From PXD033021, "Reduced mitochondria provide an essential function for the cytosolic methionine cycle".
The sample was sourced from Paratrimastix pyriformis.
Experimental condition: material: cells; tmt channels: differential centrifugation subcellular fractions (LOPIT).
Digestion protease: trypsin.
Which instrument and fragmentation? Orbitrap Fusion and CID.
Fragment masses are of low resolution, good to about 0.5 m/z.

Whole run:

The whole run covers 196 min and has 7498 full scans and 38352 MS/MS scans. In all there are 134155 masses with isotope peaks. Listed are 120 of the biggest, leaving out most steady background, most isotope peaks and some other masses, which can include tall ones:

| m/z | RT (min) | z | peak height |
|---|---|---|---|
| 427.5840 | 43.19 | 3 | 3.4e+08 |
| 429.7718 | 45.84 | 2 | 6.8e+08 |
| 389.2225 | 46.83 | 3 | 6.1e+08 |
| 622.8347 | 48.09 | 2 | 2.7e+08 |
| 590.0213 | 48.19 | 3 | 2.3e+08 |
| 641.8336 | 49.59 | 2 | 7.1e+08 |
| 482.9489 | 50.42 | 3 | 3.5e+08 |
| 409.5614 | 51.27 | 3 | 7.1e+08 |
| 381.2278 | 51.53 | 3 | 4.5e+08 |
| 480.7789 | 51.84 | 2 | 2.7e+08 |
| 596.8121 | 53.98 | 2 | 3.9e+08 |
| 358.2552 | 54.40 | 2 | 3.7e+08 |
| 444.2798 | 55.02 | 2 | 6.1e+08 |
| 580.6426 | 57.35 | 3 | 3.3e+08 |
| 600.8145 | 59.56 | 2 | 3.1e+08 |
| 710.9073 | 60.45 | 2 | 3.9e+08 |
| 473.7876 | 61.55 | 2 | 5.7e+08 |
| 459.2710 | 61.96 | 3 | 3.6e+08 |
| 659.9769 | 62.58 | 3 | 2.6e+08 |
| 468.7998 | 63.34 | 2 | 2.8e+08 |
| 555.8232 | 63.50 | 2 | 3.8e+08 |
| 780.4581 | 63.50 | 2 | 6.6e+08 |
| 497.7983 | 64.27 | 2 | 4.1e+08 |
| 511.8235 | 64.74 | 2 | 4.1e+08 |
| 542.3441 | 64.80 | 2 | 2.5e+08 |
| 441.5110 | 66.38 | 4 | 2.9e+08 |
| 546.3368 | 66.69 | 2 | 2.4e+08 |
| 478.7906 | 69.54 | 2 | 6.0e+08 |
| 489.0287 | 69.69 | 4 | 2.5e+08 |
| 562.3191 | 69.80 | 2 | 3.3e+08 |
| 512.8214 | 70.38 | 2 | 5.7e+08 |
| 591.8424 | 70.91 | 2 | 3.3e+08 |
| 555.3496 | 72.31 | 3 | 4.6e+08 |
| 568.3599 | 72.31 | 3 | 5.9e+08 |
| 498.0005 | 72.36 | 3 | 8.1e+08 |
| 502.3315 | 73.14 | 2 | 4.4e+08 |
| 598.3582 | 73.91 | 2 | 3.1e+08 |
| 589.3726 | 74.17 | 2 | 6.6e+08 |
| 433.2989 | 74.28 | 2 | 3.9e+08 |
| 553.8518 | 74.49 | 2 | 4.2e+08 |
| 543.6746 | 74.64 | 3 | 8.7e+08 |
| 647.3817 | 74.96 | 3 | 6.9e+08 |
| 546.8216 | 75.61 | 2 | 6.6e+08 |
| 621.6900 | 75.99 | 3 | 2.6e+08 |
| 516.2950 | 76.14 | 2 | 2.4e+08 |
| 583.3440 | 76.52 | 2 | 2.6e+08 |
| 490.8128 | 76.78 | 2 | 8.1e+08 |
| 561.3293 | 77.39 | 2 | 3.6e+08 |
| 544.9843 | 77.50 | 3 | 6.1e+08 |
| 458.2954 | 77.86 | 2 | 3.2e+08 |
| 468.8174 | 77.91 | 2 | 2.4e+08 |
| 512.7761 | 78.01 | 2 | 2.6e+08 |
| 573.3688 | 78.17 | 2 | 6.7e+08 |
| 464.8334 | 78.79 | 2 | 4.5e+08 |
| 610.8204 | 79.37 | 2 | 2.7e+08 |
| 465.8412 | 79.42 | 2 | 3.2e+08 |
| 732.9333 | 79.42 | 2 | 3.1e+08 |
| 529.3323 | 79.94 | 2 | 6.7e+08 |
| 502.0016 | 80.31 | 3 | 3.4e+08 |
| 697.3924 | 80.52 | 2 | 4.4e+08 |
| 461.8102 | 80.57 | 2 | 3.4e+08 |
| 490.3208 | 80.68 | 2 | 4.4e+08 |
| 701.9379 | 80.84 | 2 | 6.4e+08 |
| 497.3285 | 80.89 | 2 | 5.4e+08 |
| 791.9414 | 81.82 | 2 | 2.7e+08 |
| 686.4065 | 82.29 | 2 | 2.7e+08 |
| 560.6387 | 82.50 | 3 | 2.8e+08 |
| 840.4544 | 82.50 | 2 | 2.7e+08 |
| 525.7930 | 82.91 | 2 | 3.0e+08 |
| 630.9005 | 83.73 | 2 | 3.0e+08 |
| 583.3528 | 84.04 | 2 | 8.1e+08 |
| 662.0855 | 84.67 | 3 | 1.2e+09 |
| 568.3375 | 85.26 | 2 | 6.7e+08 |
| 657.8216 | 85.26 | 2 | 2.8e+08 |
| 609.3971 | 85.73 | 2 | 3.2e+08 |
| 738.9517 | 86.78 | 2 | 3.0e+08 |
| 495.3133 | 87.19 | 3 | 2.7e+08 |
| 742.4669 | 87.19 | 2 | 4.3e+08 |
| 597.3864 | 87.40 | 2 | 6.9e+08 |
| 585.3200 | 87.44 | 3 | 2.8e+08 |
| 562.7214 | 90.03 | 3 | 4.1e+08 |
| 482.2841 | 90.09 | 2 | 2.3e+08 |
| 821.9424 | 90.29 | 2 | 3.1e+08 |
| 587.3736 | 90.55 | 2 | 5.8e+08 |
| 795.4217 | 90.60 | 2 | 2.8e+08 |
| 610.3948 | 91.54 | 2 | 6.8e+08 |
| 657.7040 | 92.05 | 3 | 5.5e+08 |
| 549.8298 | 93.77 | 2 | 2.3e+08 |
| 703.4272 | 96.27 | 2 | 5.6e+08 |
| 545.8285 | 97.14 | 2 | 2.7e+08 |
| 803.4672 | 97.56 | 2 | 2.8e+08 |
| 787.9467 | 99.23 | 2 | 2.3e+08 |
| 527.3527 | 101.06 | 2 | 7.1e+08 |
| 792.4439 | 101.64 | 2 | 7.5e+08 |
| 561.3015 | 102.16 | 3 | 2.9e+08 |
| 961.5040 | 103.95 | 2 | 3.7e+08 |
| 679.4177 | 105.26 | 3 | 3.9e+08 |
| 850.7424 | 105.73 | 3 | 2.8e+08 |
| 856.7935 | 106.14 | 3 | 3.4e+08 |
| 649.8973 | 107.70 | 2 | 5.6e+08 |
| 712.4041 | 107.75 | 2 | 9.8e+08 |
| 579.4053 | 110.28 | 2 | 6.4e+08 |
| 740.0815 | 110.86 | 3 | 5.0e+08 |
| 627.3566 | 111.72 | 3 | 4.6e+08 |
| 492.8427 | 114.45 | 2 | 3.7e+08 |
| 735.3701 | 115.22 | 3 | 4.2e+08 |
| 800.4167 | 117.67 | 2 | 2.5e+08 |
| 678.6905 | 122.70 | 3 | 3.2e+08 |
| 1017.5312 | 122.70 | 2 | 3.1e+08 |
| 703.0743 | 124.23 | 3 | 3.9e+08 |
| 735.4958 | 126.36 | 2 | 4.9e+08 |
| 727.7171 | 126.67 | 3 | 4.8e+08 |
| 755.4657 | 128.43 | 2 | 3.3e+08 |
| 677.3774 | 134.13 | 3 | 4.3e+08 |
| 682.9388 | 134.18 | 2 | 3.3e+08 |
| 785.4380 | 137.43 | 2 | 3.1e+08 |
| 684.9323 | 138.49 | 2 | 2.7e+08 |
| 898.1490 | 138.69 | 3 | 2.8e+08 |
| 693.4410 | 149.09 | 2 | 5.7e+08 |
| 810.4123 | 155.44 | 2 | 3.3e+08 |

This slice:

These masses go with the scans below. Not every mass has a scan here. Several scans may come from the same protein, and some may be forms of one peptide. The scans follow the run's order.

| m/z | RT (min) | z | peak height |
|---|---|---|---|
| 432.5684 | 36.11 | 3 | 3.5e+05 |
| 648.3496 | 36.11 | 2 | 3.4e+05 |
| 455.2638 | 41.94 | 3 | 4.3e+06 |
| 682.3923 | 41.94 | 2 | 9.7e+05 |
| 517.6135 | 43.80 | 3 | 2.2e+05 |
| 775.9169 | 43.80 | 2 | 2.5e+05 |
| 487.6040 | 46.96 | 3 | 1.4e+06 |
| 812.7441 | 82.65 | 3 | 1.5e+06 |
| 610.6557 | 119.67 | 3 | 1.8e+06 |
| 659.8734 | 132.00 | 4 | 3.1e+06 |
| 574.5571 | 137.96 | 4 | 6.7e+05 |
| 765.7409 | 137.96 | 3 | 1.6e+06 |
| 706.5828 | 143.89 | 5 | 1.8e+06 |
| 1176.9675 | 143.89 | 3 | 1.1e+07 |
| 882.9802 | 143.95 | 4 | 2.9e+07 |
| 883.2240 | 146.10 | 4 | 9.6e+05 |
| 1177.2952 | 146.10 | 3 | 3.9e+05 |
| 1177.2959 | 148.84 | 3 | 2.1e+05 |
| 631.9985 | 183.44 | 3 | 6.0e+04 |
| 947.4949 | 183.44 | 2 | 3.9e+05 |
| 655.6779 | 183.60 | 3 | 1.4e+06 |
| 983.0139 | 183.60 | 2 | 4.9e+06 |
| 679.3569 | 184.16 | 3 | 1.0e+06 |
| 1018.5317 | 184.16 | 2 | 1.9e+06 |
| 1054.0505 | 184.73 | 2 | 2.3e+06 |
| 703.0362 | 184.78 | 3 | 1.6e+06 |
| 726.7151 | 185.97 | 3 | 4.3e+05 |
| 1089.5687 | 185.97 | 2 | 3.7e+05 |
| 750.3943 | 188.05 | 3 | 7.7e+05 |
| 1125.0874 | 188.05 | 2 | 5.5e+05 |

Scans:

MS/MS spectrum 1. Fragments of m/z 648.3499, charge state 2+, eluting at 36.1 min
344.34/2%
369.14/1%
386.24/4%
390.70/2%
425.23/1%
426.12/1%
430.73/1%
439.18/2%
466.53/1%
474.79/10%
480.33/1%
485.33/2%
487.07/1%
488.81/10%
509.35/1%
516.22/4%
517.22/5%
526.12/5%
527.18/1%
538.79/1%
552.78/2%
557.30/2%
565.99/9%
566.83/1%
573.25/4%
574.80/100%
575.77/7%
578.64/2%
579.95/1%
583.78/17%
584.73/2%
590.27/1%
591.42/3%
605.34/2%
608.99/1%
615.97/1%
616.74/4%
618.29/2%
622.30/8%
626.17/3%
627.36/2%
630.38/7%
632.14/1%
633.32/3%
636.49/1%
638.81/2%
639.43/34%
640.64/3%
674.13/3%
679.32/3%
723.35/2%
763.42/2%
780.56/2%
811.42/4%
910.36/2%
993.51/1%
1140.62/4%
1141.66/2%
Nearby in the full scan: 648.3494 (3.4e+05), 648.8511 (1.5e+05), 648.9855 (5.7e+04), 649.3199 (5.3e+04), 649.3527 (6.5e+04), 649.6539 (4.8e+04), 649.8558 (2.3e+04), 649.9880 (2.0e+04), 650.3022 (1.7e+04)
Peak annotations:
mz,ion
516.22,y5+
573.25,y6+ +G
811.42,y8+ +HT
386.24,b1+ +[TMT6plex]-R
622.30,b3+ +VH
488.81,b7++
574.80,b9++ +GD
565.99,b9-H2O++
639.43,precursor-H2O++
Peptide call: [TMT6plex]-RVHTGPVGDE
Confidence: confident, 99%

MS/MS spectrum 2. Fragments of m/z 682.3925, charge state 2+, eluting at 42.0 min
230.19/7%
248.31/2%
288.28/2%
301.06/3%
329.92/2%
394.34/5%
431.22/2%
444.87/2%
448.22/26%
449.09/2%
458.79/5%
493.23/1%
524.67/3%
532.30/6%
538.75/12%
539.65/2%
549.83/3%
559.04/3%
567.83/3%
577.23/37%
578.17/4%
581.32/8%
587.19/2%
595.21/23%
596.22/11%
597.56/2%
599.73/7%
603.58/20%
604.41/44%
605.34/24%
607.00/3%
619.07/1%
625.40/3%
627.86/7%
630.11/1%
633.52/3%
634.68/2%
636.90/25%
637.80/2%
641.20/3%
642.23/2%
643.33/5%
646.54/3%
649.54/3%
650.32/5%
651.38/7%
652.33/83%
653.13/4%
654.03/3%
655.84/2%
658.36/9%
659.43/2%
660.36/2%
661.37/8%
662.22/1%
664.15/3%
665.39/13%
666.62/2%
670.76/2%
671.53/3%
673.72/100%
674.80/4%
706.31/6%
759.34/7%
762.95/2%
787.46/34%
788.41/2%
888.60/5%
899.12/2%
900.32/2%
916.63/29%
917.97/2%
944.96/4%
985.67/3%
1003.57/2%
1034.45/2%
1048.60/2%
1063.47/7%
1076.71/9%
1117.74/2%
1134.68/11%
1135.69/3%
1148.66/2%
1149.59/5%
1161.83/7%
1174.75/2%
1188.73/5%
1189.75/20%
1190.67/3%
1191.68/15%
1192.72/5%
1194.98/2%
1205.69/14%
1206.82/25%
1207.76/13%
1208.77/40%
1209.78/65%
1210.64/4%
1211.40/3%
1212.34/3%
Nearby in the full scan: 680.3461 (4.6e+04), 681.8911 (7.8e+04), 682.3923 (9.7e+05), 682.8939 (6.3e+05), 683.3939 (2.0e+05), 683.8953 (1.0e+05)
Peak annotations:
mz,ion
288.28,y2+ +LR
448.22,y3+ +C[Carbamidomethyl]
577.23,y4+ +E
706.31,y5+ +E
1063.47,y6+ +K[TMT6plex]
301.06,b1+ +[TMT6plex]-A
658.36,b2+ +K[TMT6plex]
787.46,b3+ +E
916.63,b4+ +E
1076.71,b5+ +C[Carbamidomethyl]
538.75,b5++
1189.75,b6+ +L
673.72,precursor-H2O++
449.09,y3+ isotope
578.17,y4+ isotope
659.43,b2+ isotope
788.41,b3+ isotope
1190.67,b6+ isotope
Peptide call: [TMT6plex]-AK[TMT6plex]EEC[Carbamidomethyl]LR
Confidence: confident, 99%

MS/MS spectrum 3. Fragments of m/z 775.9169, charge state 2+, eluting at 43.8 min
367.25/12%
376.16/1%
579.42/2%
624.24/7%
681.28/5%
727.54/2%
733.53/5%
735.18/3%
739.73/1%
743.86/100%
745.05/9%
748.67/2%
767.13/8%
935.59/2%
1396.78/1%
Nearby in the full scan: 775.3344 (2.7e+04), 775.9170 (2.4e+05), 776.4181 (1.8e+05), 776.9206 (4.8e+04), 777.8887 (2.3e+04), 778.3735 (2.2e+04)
Peak annotations:
mz,ion
376.16,y1+ +K[TMT6plex]
733.53,y2+ +K[TMT6plex]
935.59,y4+ +SD
624.24,y7++ +PSQ
681.28,y8++ +N
579.42,b8-H2O++
767.13,precursor-H2O++
Peptide call: [Acetyl]-M[Oxidation]NPSQSDK[TMT6plex]K[TMT6plex]
Confidence: probable, 90%

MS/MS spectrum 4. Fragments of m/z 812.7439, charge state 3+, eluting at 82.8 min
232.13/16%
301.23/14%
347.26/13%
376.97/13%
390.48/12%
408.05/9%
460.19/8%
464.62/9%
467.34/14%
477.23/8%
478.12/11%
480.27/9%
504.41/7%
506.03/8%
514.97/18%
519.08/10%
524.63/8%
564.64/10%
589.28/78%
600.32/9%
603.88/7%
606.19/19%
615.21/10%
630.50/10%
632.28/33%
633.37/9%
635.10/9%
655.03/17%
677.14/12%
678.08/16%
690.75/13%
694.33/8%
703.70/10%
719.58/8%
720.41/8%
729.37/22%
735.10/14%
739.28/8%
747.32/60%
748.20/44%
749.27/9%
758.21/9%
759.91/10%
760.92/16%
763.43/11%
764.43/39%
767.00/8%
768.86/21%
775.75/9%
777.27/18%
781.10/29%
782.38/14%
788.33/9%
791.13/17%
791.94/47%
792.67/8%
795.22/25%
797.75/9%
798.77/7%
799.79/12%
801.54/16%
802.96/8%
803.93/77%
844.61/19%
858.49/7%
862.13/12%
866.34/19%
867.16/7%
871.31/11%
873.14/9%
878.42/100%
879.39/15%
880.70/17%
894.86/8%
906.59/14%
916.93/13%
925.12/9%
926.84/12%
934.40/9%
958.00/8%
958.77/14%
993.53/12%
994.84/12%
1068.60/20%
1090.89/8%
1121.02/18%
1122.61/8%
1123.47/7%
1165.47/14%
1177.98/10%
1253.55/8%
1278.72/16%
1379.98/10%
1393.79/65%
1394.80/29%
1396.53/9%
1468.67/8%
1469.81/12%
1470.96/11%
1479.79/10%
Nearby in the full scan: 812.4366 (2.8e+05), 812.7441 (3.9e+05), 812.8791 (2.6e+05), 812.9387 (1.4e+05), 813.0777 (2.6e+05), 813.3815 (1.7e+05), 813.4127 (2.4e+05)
Peak annotations:
mz,ion
477.23,y2+ +TK[TMT6plex]
606.19,y3+ +E
630.50,y10++
788.33,y13++ +ANM
1068.60,y18++
301.23,b1+ +[TMT6plex]-A
600.32,b4+ +NAN
747.32,b5+ +F
589.28,b9++
655.03,b10++ +M
880.70,b15++
729.37,b5-H2O+
802.96,b14-H2O++
871.31,y6+ or b15-H2O++
Peptide call: [TMT6plex]-ANANFNANMMAVSGHAETK[TMT6plex]
Confidence: confident, 99%

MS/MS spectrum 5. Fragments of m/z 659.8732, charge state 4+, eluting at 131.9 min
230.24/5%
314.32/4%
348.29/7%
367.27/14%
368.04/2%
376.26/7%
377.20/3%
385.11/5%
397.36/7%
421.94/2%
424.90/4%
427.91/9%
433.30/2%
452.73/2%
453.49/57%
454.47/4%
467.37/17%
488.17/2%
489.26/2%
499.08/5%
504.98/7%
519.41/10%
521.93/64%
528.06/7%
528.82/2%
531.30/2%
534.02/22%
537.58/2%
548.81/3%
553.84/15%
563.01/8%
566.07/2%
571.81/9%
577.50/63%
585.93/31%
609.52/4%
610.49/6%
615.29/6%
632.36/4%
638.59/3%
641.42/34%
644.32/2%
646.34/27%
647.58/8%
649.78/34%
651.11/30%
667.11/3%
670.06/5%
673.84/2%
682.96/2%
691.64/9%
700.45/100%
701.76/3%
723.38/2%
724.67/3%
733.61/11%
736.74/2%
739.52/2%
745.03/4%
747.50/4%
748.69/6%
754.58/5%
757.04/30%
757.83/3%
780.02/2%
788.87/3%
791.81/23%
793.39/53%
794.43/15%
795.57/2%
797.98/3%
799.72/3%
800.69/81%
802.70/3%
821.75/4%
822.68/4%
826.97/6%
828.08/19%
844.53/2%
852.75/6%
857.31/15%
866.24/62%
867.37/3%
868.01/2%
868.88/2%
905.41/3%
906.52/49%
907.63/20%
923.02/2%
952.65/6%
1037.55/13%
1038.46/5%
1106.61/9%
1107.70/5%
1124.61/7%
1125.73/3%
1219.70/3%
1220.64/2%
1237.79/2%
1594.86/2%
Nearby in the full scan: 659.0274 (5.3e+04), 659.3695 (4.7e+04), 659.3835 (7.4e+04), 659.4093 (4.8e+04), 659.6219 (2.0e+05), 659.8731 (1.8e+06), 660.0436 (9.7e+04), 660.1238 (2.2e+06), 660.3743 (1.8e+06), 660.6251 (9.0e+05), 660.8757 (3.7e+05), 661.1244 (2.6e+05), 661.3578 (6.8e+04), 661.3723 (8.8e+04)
Peak annotations:
mz,ion
376.26,y1+ +K[TMT6plex]
733.61,y2+ +K[TMT6plex]
367.27,y2++
453.49,y4++ +GD
521.93,y5++ +H
585.93,y6++ +Q
649.78,y7++ +Q
700.45,y8++ +T
467.37,y8+++
757.04,y9++ +L
800.69,y10++ +S
534.02,y10+++
866.24,y11++ +M
531.30,b3+ +[TMT6plex]-SLT
646.34,b4+ +D
793.39,b5+ +F
906.52,b6+ +L
1037.55,b7+ +M
519.41,b7++
1124.61,b8+ +S
563.01,b8++
1237.79,b9+ +L
1594.86,b12+ +TQQ
797.98,b12++
952.65,b15++ +HGD
691.64,y8-H2O++
571.81,y11-H2O+++
1106.61,b8-H2O+
553.84,b8-H2O++
1219.70,b9-H2O+
377.20,y1+ isotope
794.43,b5+ isotope
907.63,b6+ isotope
1038.46,b7+ isotope
1107.70,b8-H2O+ isotope
1125.73,b8+ isotope
1220.64,b9-H2O+ isotope
Peptide call: [TMT6plex]-SLTDFLMSLTQQHGDK[TMT6plex]K[TMT6plex]
Confidence: confident, 99%

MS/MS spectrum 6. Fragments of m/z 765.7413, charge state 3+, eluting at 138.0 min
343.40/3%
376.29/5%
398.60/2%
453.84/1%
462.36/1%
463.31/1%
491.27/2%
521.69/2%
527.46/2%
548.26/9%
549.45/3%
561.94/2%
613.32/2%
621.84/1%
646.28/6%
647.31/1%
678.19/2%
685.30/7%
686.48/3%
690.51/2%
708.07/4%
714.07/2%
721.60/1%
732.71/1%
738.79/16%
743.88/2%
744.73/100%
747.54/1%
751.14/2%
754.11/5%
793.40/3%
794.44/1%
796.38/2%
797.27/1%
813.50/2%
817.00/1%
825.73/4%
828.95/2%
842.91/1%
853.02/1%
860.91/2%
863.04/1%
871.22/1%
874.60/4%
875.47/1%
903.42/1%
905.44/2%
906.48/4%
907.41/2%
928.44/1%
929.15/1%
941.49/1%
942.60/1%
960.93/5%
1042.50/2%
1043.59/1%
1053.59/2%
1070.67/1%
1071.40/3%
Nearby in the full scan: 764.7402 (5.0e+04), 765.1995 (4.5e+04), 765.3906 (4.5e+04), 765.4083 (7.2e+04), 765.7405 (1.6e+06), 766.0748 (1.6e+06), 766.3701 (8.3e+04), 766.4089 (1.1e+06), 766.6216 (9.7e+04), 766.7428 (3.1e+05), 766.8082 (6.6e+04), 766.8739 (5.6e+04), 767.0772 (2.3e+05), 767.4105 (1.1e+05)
Relative to scan 5, this peptide measures about 341.26 Da lighter. Shared peaks include scan 5's b4+, b5+, b6+ and y1+.
Peak annotations:
mz,ion
376.29,y1+ +K[TMT6plex]
548.26,y3+ +GD
685.30,y4+ +H
343.40,y4++
813.50,y5+ +Q
1042.50,y7+ +TQ
646.28,b4+
793.40,b5+ +F
906.48,b6+ +L
960.93,b15++
796.38,y5-NH3+
549.45,y3+ isotope
647.31,b4+ isotope
686.48,y4+ isotope
794.44,b5+ isotope
797.27,y5-NH3+ isotope
907.41,b6+ isotope
1043.59,y7+ isotope
Peptide call: [TMT6plex]-SLTDFLM[Oxidation]SLTQQHGDK[TMT6plex]
Confidence: confident, 99%

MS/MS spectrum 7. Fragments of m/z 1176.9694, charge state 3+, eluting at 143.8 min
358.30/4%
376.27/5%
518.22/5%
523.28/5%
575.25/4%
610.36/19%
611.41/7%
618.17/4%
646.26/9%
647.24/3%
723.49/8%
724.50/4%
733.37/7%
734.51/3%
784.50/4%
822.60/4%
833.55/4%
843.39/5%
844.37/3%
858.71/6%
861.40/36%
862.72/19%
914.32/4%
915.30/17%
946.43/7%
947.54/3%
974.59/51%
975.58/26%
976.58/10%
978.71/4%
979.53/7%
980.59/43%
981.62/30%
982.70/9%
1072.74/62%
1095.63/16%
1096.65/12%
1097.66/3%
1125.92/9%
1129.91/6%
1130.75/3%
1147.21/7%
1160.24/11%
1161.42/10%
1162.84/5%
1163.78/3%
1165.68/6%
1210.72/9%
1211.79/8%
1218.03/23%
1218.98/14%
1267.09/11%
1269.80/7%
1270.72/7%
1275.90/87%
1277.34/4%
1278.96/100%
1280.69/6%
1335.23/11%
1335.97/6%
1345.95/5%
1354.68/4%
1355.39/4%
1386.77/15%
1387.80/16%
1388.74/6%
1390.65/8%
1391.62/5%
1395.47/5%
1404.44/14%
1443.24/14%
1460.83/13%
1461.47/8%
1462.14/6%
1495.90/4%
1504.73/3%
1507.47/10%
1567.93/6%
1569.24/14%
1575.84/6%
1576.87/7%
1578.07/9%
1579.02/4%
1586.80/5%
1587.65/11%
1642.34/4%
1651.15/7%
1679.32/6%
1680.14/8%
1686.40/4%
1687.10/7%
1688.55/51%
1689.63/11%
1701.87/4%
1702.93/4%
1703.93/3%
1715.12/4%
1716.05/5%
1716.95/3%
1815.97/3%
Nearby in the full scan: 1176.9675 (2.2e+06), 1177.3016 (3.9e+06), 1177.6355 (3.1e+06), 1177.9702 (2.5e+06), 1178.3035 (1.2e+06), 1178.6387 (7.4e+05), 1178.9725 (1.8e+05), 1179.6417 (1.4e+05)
Peak annotations:
mz,ion
376.27,y1+ +K[TMT6plex]
523.28,y2+ +F
610.36,y3+ +S
723.49,y4+ +I
822.60,y5+ +V
980.59,y7+ +GT
1095.63,y8+ +D
1210.72,y9+ +D
1567.93,y10+ +K[TMT6plex]
784.50,y10++
1715.12,y11+ +F
1335.23,y20++
518.22,b2+ +[TMT6plex]-QC[Carbamidomethyl]
575.25,b3+ +G
646.26,b4+ +A
733.37,b5+ +S
861.40,b6+ +Q
974.59,b7+ +I
1386.77,b11+
1701.87,b14+ +SVE
1160.24,b17++ +LFK[TMT6plex]
1218.03,b18++ +D
843.39,b6-H2O+
611.41,y3+ isotope
647.24,b4+ isotope
724.50,y4+ isotope
734.51,b5+ isotope
975.58,b7+ isotope
1096.65,y8+ isotope
1211.79,y9+ isotope
1387.80,b11+ isotope
1702.93,b14+ isotope
1716.05,y11+ isotope
Peptide call: [TMT6plex]-QC[Carbamidomethyl]GASQIPSIDSVELFK[TMT6plex]DDGTVISFK[TMT6plex]
Confidence: confident, 99%

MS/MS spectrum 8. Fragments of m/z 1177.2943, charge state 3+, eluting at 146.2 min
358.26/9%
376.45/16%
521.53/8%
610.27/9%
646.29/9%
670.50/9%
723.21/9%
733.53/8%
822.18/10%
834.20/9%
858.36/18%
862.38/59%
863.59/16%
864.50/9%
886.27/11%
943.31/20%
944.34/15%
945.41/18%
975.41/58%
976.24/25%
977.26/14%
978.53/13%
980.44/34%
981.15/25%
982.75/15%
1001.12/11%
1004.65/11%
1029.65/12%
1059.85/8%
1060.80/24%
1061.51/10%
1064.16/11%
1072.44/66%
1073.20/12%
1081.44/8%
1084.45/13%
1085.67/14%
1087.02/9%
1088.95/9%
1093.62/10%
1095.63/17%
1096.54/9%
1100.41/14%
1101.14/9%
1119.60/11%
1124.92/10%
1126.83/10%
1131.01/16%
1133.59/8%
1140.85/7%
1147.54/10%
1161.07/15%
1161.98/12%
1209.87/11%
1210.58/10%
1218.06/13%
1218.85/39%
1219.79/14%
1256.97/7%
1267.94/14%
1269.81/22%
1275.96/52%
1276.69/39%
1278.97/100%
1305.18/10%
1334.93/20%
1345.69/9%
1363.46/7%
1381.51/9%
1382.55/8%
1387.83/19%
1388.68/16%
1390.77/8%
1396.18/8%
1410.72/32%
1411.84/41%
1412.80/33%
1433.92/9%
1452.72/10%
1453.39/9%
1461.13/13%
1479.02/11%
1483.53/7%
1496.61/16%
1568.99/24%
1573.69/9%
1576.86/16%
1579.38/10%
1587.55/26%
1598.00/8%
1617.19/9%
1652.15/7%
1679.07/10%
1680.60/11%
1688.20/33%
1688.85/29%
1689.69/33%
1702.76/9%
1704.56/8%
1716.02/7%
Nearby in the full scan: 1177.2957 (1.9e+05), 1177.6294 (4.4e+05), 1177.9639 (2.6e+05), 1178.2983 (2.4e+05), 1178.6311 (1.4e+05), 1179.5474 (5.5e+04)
Against scan 7, the neutral mass is about 0.97 Da heavier. The peaks in common include that scan's b4+, b18++, y3+, y7+, y8+, y9+ and y20++.
Peak annotations:
mz,ion
610.27,y3+ +SFK[TMT6plex]
980.44,y7+
1095.63,y8+ +D
1210.58,y9+ +D
1334.93,y20++
646.29,b4+
862.38,b6+ +SQ[Deamidated]
975.41,b7+ +I
1072.44,b8+ +P
1573.69,b13+
1702.76,b14+ +E
1161.07,b17++ +LFK[TMT6plex]
1218.06,b18++ +D
1275.96,b19++ +D
1345.69,b21-H2O++
1396.18,b22-NH3++
358.26,b1+ or y1-H2O+
976.24,b7+ isotope
1096.54,y8+ isotope
Peptide call: [TMT6plex]-QC[Carbamidomethyl]GASQ[Deamidated]IPSIDSVELFK[TMT6plex]DDGTVISFK[TMT6plex]
Confidence: confident, 98%

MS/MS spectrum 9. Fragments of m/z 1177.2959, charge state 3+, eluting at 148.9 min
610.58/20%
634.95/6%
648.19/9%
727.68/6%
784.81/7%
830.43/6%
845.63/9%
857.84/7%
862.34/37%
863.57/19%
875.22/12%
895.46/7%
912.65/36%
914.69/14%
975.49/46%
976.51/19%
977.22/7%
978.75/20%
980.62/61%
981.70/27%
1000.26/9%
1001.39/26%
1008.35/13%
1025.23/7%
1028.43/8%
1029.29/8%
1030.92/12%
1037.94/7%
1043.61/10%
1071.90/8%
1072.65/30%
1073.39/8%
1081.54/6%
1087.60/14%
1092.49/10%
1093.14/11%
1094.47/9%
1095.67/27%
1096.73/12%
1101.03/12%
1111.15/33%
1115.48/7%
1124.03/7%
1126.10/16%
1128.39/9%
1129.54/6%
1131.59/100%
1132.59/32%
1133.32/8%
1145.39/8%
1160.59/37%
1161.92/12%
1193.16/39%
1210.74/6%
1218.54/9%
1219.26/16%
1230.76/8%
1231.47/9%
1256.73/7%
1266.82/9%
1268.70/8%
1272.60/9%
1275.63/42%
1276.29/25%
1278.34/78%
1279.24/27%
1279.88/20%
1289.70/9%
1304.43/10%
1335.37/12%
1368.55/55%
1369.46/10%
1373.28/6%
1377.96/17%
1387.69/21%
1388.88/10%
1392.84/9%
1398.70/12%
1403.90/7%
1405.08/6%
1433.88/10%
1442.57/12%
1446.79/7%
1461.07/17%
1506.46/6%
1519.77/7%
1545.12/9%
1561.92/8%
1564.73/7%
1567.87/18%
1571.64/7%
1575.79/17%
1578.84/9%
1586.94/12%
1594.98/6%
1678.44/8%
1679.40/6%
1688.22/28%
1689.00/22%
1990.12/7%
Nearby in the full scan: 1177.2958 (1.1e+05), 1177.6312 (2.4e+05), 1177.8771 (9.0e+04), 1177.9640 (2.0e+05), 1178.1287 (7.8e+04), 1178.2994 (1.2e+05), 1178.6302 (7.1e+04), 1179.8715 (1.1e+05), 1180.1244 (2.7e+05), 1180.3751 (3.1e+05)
Same precursor as scan 8, but 3 min later. A modification may sit on another residue here, which would move the fragments between the two sites. Recurring here: scan 8's b6+, b7+, b17++, b18++, b19++, y7+, y8+ and y9+.
Peak annotations:
mz,ion
980.62,y7+
1095.67,y8+ +D
1210.74,y9+ +D
1567.87,y10+ +K[TMT6plex]
914.69,y12++ +LF
1278.34,y19++
1398.70,y21++ +QI
1442.57,y22++ +S
1506.46,y24++ +GA
862.34,b6+
975.49,b7+ +I
1272.60,b10+ +PSI
1387.69,b11+ +D
1160.59,b17++
1218.54,b18++ +D
1275.63,b19++ +D
1304.43,b20++ +G
1461.07,b23++ +TVI
1266.82,b19-H2O++
1131.59,a9+
1446.79,a12+
976.51,b7+ isotope
981.70,y7+ isotope
1096.73,y8+ isotope
1388.88,b11+ isotope
Peptide call: [TMT6plex]-Q[Deamidated]C[Carbamidomethyl]GASQIPSIDSVELFK[TMT6plex]DDGTVISFK[TMT6plex]
Confidence: likely, 70%
Lower-ranked matches: [TMT6plex]-QC[Carbamidomethyl]GASQ[Deamidated]IPSIDSVELFK[TMT6plex]DDGTVISFK[TMT6plex], unlikely, 25%

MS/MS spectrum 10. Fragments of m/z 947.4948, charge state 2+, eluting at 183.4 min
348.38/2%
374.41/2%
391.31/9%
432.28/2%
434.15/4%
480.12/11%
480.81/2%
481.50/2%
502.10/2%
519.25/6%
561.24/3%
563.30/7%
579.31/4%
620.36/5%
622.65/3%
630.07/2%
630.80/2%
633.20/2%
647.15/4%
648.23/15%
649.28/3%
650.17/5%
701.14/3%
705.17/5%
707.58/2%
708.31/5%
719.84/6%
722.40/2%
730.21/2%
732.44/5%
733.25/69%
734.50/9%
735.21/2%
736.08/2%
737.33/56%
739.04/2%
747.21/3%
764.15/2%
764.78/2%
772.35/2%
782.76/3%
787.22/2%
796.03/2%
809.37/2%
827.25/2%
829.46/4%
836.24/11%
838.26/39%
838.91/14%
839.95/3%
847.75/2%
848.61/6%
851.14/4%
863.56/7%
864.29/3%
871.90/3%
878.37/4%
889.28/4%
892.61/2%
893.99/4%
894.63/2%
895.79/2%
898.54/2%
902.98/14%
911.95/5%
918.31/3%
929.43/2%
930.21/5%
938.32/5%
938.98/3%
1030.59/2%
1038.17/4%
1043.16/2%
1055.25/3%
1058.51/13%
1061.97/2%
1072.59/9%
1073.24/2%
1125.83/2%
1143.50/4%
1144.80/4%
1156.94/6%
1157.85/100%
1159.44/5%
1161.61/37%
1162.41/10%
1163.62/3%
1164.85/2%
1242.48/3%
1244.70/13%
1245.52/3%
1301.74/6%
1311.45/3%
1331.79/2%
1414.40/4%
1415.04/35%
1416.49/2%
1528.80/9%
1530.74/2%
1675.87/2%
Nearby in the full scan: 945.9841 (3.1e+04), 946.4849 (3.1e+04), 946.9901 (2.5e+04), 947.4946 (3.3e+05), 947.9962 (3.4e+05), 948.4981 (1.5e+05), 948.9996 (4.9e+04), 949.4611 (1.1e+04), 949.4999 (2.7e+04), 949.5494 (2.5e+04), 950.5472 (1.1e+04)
Peak annotations:
mz,ion
480.12,y4+
650.17,y6+ +GL
737.33,y7+ +S
836.24,y8+ +V
1161.61,y11+ +PDL
1331.79,y13+ +GL
434.15,b2+ +[TMT6plex]-GF
563.30,b3+ +E
620.36,b4+ +G
733.25,b5+ +L
1058.51,b8+ +PDL
1157.85,b9+ +V
1244.70,b10+ +S
1301.74,b11+ +G
1415.04,b12+ +L
1528.80,b13+ +N
1675.87,b14+ +F
633.20,y6-NH3+
1143.50,y11-H2O+
1245.52,b10+ isotope
Peptide call: [TMT6plex]-GFEGLPDLVSGLNFEA
Confidence: confident, 99%

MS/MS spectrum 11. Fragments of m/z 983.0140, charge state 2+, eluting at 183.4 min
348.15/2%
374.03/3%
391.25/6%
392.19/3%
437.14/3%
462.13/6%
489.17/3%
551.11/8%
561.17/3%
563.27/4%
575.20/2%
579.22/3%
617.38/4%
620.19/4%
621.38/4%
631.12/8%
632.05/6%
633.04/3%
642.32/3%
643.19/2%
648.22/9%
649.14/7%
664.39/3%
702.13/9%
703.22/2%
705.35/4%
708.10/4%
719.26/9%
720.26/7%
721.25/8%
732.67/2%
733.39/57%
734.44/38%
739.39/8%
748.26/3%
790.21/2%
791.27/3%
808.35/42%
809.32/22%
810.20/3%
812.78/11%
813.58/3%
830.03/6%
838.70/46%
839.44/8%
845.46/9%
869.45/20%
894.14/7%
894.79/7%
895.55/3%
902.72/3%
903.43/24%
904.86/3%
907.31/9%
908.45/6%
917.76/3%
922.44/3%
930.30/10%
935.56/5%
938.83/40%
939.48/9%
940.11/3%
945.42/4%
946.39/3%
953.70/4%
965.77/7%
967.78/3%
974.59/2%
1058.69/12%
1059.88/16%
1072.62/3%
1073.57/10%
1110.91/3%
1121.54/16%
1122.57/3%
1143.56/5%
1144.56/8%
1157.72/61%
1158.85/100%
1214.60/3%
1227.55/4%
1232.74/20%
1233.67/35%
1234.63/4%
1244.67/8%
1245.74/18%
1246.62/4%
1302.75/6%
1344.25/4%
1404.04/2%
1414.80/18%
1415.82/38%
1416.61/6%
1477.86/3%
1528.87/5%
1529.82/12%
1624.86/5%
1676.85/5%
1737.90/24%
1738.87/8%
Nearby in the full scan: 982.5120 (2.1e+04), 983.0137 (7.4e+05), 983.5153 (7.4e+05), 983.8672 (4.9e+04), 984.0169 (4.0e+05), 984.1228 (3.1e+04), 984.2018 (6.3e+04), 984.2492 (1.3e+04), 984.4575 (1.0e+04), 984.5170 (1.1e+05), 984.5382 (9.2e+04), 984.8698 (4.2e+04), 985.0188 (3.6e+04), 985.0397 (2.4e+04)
Against scan 10, the neutral mass is about 71.04 Da heavier. The peaks in common include that scan's b3+, b5+, b8+, b9+, b10+, b12+ and b13+. Shifted by that mass: scan 10's y4+ to 551.11 (y5+ here), y6+ to 721.25 (y7+ here), y7+ to 808.35 (y8+ here), y8+ to 907.31 (y9+ here), y11+ to 1232.74 (y12+ here).
Peak annotations:
mz,ion
437.14,y4+
551.11,y5+ +N
664.39,y6+ +L
721.25,y7+ +G
808.35,y8+ +S
907.31,y9+ +V
1232.74,y12+ +PDL
563.27,b3+ +[TMT6plex]-GFE
733.39,b5+ +GL
945.42,b7+ +PD
1058.69,b8+ +L
1157.72,b9+ +V
1244.67,b10+ +S
1414.80,b12+ +GL
1528.87,b13+ +N
1214.60,y12-H2O+
809.32,y8+ isotope
908.45,y9+ isotope
946.39,b7+ isotope
Peptide call: [TMT6plex]-GFEGLPDLVSGLNFEAA
Confidence: confident, 99%

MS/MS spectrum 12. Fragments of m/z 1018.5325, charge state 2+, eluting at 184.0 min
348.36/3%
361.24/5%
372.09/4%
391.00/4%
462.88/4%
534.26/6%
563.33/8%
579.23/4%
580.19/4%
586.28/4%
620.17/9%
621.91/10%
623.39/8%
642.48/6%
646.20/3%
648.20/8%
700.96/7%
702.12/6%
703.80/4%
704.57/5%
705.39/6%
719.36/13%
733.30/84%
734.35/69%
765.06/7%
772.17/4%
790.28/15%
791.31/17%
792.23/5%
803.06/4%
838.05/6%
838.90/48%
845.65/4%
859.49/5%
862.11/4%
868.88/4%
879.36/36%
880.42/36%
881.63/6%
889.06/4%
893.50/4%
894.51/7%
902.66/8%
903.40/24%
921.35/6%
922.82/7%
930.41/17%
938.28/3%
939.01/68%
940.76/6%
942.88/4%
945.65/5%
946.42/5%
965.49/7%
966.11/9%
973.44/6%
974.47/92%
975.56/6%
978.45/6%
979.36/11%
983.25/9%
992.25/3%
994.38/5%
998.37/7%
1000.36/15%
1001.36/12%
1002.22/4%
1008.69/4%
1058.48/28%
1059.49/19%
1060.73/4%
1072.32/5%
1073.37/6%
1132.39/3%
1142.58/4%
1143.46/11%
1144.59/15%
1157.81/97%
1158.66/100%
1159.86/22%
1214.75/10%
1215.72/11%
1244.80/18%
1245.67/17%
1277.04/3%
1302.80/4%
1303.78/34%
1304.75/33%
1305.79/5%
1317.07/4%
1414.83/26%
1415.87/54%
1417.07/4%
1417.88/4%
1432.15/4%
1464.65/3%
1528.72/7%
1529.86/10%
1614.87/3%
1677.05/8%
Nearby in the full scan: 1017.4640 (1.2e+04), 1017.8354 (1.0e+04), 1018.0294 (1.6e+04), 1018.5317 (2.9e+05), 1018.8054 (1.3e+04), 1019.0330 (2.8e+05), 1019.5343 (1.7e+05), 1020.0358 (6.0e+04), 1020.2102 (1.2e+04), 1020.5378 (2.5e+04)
Relative to scan 11, the neutral mass is about 71.04 Da heavier. Shared peaks include scan 11's b3+, b5+, b7+, b8+, b9+, b10+, b12+ and b13+. Shifted by that mass: scan 11's y8+ to 879.36 (y9+ here), y9+ to 978.45 (y10+ here), y12+ to 1303.78 (y13+ here).
Peak annotations:
mz,ion
361.24,y4+
879.36,y9+
978.45,y10+ +V
1303.78,y13+ +PDL
563.33,b3+ +[TMT6plex]-GFE
620.17,b4+ +G
733.30,b5+ +L
945.65,b7+ +PD
1058.48,b8+ +L
1157.81,b9+ +V
1244.80,b10+ +S
1414.83,b12+ +GL
1528.72,b13+ +N
705.39,a5+
1059.49,b8+ isotope
1245.67,b10+ isotope
1304.75,y13+ isotope
Peptide call: [TMT6plex]-GFEGLPDLVSGLNFEAAA
Confidence: confident, 99%

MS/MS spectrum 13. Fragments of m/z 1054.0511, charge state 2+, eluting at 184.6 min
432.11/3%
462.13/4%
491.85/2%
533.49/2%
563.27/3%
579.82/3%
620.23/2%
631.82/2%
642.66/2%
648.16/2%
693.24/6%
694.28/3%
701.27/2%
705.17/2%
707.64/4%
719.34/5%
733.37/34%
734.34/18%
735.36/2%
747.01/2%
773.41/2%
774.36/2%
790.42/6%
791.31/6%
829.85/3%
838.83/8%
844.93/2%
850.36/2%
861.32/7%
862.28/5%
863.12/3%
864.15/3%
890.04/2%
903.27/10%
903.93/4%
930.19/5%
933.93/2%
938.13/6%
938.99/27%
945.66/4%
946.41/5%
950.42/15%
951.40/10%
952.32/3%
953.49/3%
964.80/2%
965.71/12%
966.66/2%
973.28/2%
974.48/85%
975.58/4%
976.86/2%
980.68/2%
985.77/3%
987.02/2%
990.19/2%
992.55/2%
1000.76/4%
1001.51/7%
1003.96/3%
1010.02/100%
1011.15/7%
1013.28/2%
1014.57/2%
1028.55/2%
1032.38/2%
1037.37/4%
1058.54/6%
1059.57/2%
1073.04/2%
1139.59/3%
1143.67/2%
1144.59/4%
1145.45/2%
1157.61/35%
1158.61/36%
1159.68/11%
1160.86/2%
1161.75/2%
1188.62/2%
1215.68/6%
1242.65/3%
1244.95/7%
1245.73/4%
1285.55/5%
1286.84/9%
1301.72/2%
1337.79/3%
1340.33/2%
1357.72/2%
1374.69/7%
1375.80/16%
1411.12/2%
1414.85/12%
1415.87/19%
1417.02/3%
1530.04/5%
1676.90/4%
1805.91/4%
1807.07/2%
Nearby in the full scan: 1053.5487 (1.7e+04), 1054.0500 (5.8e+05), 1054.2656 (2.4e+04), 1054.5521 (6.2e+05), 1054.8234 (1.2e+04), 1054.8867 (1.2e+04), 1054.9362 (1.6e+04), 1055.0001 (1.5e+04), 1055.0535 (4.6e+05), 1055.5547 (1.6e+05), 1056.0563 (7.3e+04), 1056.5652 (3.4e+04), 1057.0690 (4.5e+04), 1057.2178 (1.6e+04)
Against scan 12, the neutral mass is about 71.04 Da heavier. Recurring here: that scan's b3+, b4+, b5+, b8+, b9+ and b12+. Shifted by that mass: scan 12's y4+ to 432.11 (y5+ here), y9+ to 950.42 (y10+ here), y13+ to 1374.69 (y14+ here).
Peak annotations:
mz,ion
432.11,y5+
693.24,y7+ +NF
950.42,y10+ +SGL
1374.69,y14+
563.27,b3+ +[TMT6plex]-GFE
620.23,b4+ +G
733.37,b5+ +L
1058.54,b8+ +PDL
1157.61,b9+ +V
1301.72,b11+ +SG
1414.85,b12+ +L
1144.59,y12-H2O+
1139.59,b9-H2O+
694.28,y7+ isotope
734.34,b5+ isotope
951.40,y10+ isotope
1059.57,b8+ isotope
1145.45,y12-H2O+ isotope
Peptide call: [TMT6plex]-GFEGLPDLVSGLNFEAAAA
Confidence: confident, 99%

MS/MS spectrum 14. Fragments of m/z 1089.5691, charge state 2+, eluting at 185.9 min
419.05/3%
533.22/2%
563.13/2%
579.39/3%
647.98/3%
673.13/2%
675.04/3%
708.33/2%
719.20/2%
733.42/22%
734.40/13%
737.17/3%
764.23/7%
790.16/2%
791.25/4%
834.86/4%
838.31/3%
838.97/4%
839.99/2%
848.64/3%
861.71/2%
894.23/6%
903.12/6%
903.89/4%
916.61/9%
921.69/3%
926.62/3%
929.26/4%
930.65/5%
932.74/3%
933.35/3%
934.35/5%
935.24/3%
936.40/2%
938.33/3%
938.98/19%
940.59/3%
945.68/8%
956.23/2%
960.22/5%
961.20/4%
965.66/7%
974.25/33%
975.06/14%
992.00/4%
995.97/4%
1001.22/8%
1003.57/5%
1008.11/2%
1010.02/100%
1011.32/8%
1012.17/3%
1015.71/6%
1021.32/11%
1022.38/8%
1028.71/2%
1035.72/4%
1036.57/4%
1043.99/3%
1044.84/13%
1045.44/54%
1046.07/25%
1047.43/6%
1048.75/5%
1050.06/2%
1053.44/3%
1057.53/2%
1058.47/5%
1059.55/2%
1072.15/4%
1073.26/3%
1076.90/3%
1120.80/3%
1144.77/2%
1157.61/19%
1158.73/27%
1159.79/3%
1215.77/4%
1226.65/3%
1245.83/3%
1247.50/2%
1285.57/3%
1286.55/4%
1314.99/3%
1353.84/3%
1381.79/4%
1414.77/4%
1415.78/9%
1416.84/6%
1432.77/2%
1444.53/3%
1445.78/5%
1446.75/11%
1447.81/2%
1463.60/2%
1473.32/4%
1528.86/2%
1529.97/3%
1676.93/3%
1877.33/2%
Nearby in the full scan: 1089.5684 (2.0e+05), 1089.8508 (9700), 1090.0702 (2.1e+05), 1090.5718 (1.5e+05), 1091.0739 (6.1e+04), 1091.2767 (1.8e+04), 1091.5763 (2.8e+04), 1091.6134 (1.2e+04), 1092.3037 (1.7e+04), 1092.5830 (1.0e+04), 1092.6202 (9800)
Compared with scan 13, the neutral mass is about 71.04 Da heavier. Shared peaks include that scan's b3+, b5+, b8+, b9+ and b12+. Moved by the same mass: scan 13's y7+ to 764.23 (y8+ here), y10+ to 1021.32 (y11+ here), y14+ to 1445.78 (y15+ here).
Peak annotations:
mz,ion
764.23,y8+
934.35,y10+ +GL
1021.32,y11+ +S
1445.78,y15+
563.13,b3+ +[TMT6plex]-GFE
733.42,b5+ +GL
1058.47,b8+ +PDL
1157.61,b9+ +V
1414.77,b12+ +SGL
1528.86,b13+ +N
916.61,y10-H2O+
1226.65,b10-H2O+
734.40,b5+ isotope
935.24,y10+ isotope
1022.38,y11+ isotope
1059.55,b8+ isotope
Peptide call: [TMT6plex]-GFEGLPDLVSGLNFEAAAAA
Confidence: probable, 90%

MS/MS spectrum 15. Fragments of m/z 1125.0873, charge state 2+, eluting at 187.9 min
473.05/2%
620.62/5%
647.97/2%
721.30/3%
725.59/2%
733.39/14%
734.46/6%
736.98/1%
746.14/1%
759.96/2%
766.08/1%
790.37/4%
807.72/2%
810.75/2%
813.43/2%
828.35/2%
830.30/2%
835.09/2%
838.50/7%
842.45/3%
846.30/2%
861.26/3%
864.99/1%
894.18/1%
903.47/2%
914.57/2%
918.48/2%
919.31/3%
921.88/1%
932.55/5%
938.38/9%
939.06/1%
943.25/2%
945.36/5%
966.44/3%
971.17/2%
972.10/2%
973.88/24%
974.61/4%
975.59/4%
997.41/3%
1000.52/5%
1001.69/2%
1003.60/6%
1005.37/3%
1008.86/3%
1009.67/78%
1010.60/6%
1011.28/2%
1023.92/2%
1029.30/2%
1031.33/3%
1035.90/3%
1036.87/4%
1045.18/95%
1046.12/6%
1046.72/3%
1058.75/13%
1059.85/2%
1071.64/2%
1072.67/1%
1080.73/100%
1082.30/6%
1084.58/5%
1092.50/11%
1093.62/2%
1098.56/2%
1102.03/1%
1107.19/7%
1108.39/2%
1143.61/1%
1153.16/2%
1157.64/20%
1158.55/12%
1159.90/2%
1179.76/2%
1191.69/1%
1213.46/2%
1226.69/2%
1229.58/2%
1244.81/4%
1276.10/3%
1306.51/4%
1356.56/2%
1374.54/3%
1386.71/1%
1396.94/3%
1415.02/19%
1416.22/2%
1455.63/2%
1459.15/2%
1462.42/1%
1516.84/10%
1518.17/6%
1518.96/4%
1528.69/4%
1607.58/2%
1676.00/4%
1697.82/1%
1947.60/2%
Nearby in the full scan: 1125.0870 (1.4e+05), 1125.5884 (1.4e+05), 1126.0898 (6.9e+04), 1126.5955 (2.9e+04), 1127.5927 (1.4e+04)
Against scan 14, the neutral mass is about 71.04 Da heavier. The peaks in common include that scan's b5+, b8+, b9+, b12+ and b13+. Shifted by that mass: that scan's y11+ to 1092.50 (y12+ here), y15+ to 1516.84 (y16+ here).
Peak annotations:
mz,ion
721.30,y8+
1092.50,y12+
1516.84,y16+
733.39,b5+
945.36,b7+ +PD
1058.75,b8+ +L
1157.64,b9+ +V
1244.81,b10+ +S
1415.02,b12+ +GL
1528.69,b13+ +N
1676.00,b14+ +F
1396.94,b12-H2O+
734.46,b5+ isotope
1059.85,b8+ isotope
1093.62,y12+ isotope
1158.55,b9+ isotope
1416.22,b12+ isotope
Peptide call: [TMT6plex]-GFEGLPDLVSGLNFEAAAAAA
Confidence: probable, 90%

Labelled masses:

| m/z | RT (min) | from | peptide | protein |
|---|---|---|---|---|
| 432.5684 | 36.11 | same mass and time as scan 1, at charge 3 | [TMT6plex]-RVHTGPVGDE | Nascent polypeptide-associated complex subunit beta (A0ABQ8U6W8) |
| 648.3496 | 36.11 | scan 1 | [TMT6plex]-RVHTGPVGDE | Nascent polypeptide-associated complex subunit beta (A0ABQ8U6W8) |
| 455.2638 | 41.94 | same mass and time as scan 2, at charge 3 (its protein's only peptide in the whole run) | [TMT6plex]-AK[TMT6plex]EEC[Carbamidomethyl]LR | Translation machinery-associated protein 16 (A0ABQ8URM7) (rests on one peptide) |
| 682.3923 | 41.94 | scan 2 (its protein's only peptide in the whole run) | [TMT6plex]-AK[TMT6plex]EEC[Carbamidomethyl]LR | Translation machinery-associated protein 16 (A0ABQ8URM7) (rests on one peptide) |
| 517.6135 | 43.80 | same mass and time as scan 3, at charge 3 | [Acetyl]-M[Oxidation]NPSQSDK[TMT6plex]K[TMT6plex] | Nascent polypeptide-associated complex subunit beta (A0ABQ8U6W8) |
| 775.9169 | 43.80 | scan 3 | [Acetyl]-M[Oxidation]NPSQSDK[TMT6plex]K[TMT6plex] | Nascent polypeptide-associated complex subunit beta (A0ABQ8U6W8) |
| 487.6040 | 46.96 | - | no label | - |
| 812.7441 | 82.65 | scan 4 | [TMT6plex]-ANANFNANMMAVSGHAETK[TMT6plex] | Nascent polypeptide-associated complex subunit beta (A0ABQ8U6W8) |
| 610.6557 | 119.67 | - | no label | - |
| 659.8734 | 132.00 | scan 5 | [TMT6plex]-SLTDFLMSLTQQHGDK[TMT6plex]K[TMT6plex] | Nascent polypeptide-associated complex subunit beta (A0ABQ8U6W8) |
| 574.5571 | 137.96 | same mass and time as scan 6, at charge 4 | [TMT6plex]-SLTDFLM[Oxidation]SLTQQHGDK[TMT6plex] | Nascent polypeptide-associated complex subunit beta (A0ABQ8U6W8) |
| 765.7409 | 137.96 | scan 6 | [TMT6plex]-SLTDFLM[Oxidation]SLTQQHGDK[TMT6plex] | Nascent polypeptide-associated complex subunit beta (A0ABQ8U6W8) |
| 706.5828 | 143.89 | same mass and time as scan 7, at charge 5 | [TMT6plex]-QC[Carbamidomethyl]GASQIPSIDSVELFK[TMT6plex]DDGTVISFK[TMT6plex] | Nascent polypeptide-associated complex subunit beta (A0ABQ8U6W8) |
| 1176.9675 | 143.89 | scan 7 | [TMT6plex]-QC[Carbamidomethyl]GASQIPSIDSVELFK[TMT6plex]DDGTVISFK[TMT6plex] | Nascent polypeptide-associated complex subunit beta (A0ABQ8U6W8) |
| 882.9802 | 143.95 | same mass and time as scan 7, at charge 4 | [TMT6plex]-QC[Carbamidomethyl]GASQIPSIDSVELFK[TMT6plex]DDGTVISFK[TMT6plex] | Nascent polypeptide-associated complex subunit beta (A0ABQ8U6W8) |
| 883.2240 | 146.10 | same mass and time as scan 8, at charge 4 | [TMT6plex]-QC[Carbamidomethyl]GASQ[Deamidated]IPSIDSVELFK[TMT6plex]DDGTVISFK[TMT6plex] | Nascent polypeptide-associated complex subunit beta (A0ABQ8U6W8) |
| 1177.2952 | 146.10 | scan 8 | [TMT6plex]-QC[Carbamidomethyl]GASQ[Deamidated]IPSIDSVELFK[TMT6plex]DDGTVISFK[TMT6plex] | Nascent polypeptide-associated complex subunit beta (A0ABQ8U6W8) |
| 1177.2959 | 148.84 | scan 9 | [TMT6plex]-Q[Deamidated]C[Carbamidomethyl]GASQIPSIDSVELFK[TMT6plex]DDGTVISFK[TMT6plex] (site uncertain) | Nascent polypeptide-associated complex subunit beta (A0ABQ8U6W8) |
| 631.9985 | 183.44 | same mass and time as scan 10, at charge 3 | [TMT6plex]-GFEGLPDLVSGLNFEA | Nascent polypeptide-associated complex subunit beta (A0ABQ8U6W8) |
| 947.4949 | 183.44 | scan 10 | [TMT6plex]-GFEGLPDLVSGLNFEA | Nascent polypeptide-associated complex subunit beta (A0ABQ8U6W8) |
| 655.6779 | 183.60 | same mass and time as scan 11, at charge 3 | [TMT6plex]-GFEGLPDLVSGLNFEAA | Nascent polypeptide-associated complex subunit beta (A0ABQ8U6W8) |
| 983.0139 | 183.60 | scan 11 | [TMT6plex]-GFEGLPDLVSGLNFEAA | Nascent polypeptide-associated complex subunit beta (A0ABQ8U6W8) |
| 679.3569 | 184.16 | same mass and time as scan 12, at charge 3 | [TMT6plex]-GFEGLPDLVSGLNFEAAA | Nascent polypeptide-associated complex subunit beta (A0ABQ8U6W8) |
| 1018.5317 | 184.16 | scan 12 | [TMT6plex]-GFEGLPDLVSGLNFEAAA | Nascent polypeptide-associated complex subunit beta (A0ABQ8U6W8) |
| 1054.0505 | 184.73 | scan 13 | [TMT6plex]-GFEGLPDLVSGLNFEAAAA | Nascent polypeptide-associated complex subunit beta (A0ABQ8U6W8) |
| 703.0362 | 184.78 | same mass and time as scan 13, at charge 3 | [TMT6plex]-GFEGLPDLVSGLNFEAAAA | Nascent polypeptide-associated complex subunit beta (A0ABQ8U6W8) |
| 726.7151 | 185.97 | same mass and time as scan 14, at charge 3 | [TMT6plex]-GFEGLPDLVSGLNFEAAAAA | Nascent polypeptide-associated complex subunit beta (A0ABQ8U6W8) |
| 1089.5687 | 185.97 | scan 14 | [TMT6plex]-GFEGLPDLVSGLNFEAAAAA | Nascent polypeptide-associated complex subunit beta (A0ABQ8U6W8) |
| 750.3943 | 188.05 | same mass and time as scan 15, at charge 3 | [TMT6plex]-GFEGLPDLVSGLNFEAAAAAA | Nascent polypeptide-associated complex subunit beta (A0ABQ8U6W8) |
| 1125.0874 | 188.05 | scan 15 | [TMT6plex]-GFEGLPDLVSGLNFEAAAAAA | Nascent polypeptide-associated complex subunit beta (A0ABQ8U6W8) |

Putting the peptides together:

- Scans 1, 3, 4, 5, 6, 7, 8, 9, 10, 11, 12, 13, 14 and 15: 12 peptides of Nascent polypeptide-associated complex subunit beta (PAPYR_10044, A0ABQ8U6W8). These scans cover residues 1-9, 33-42, 51-76 and 80-136 of its 164 residues.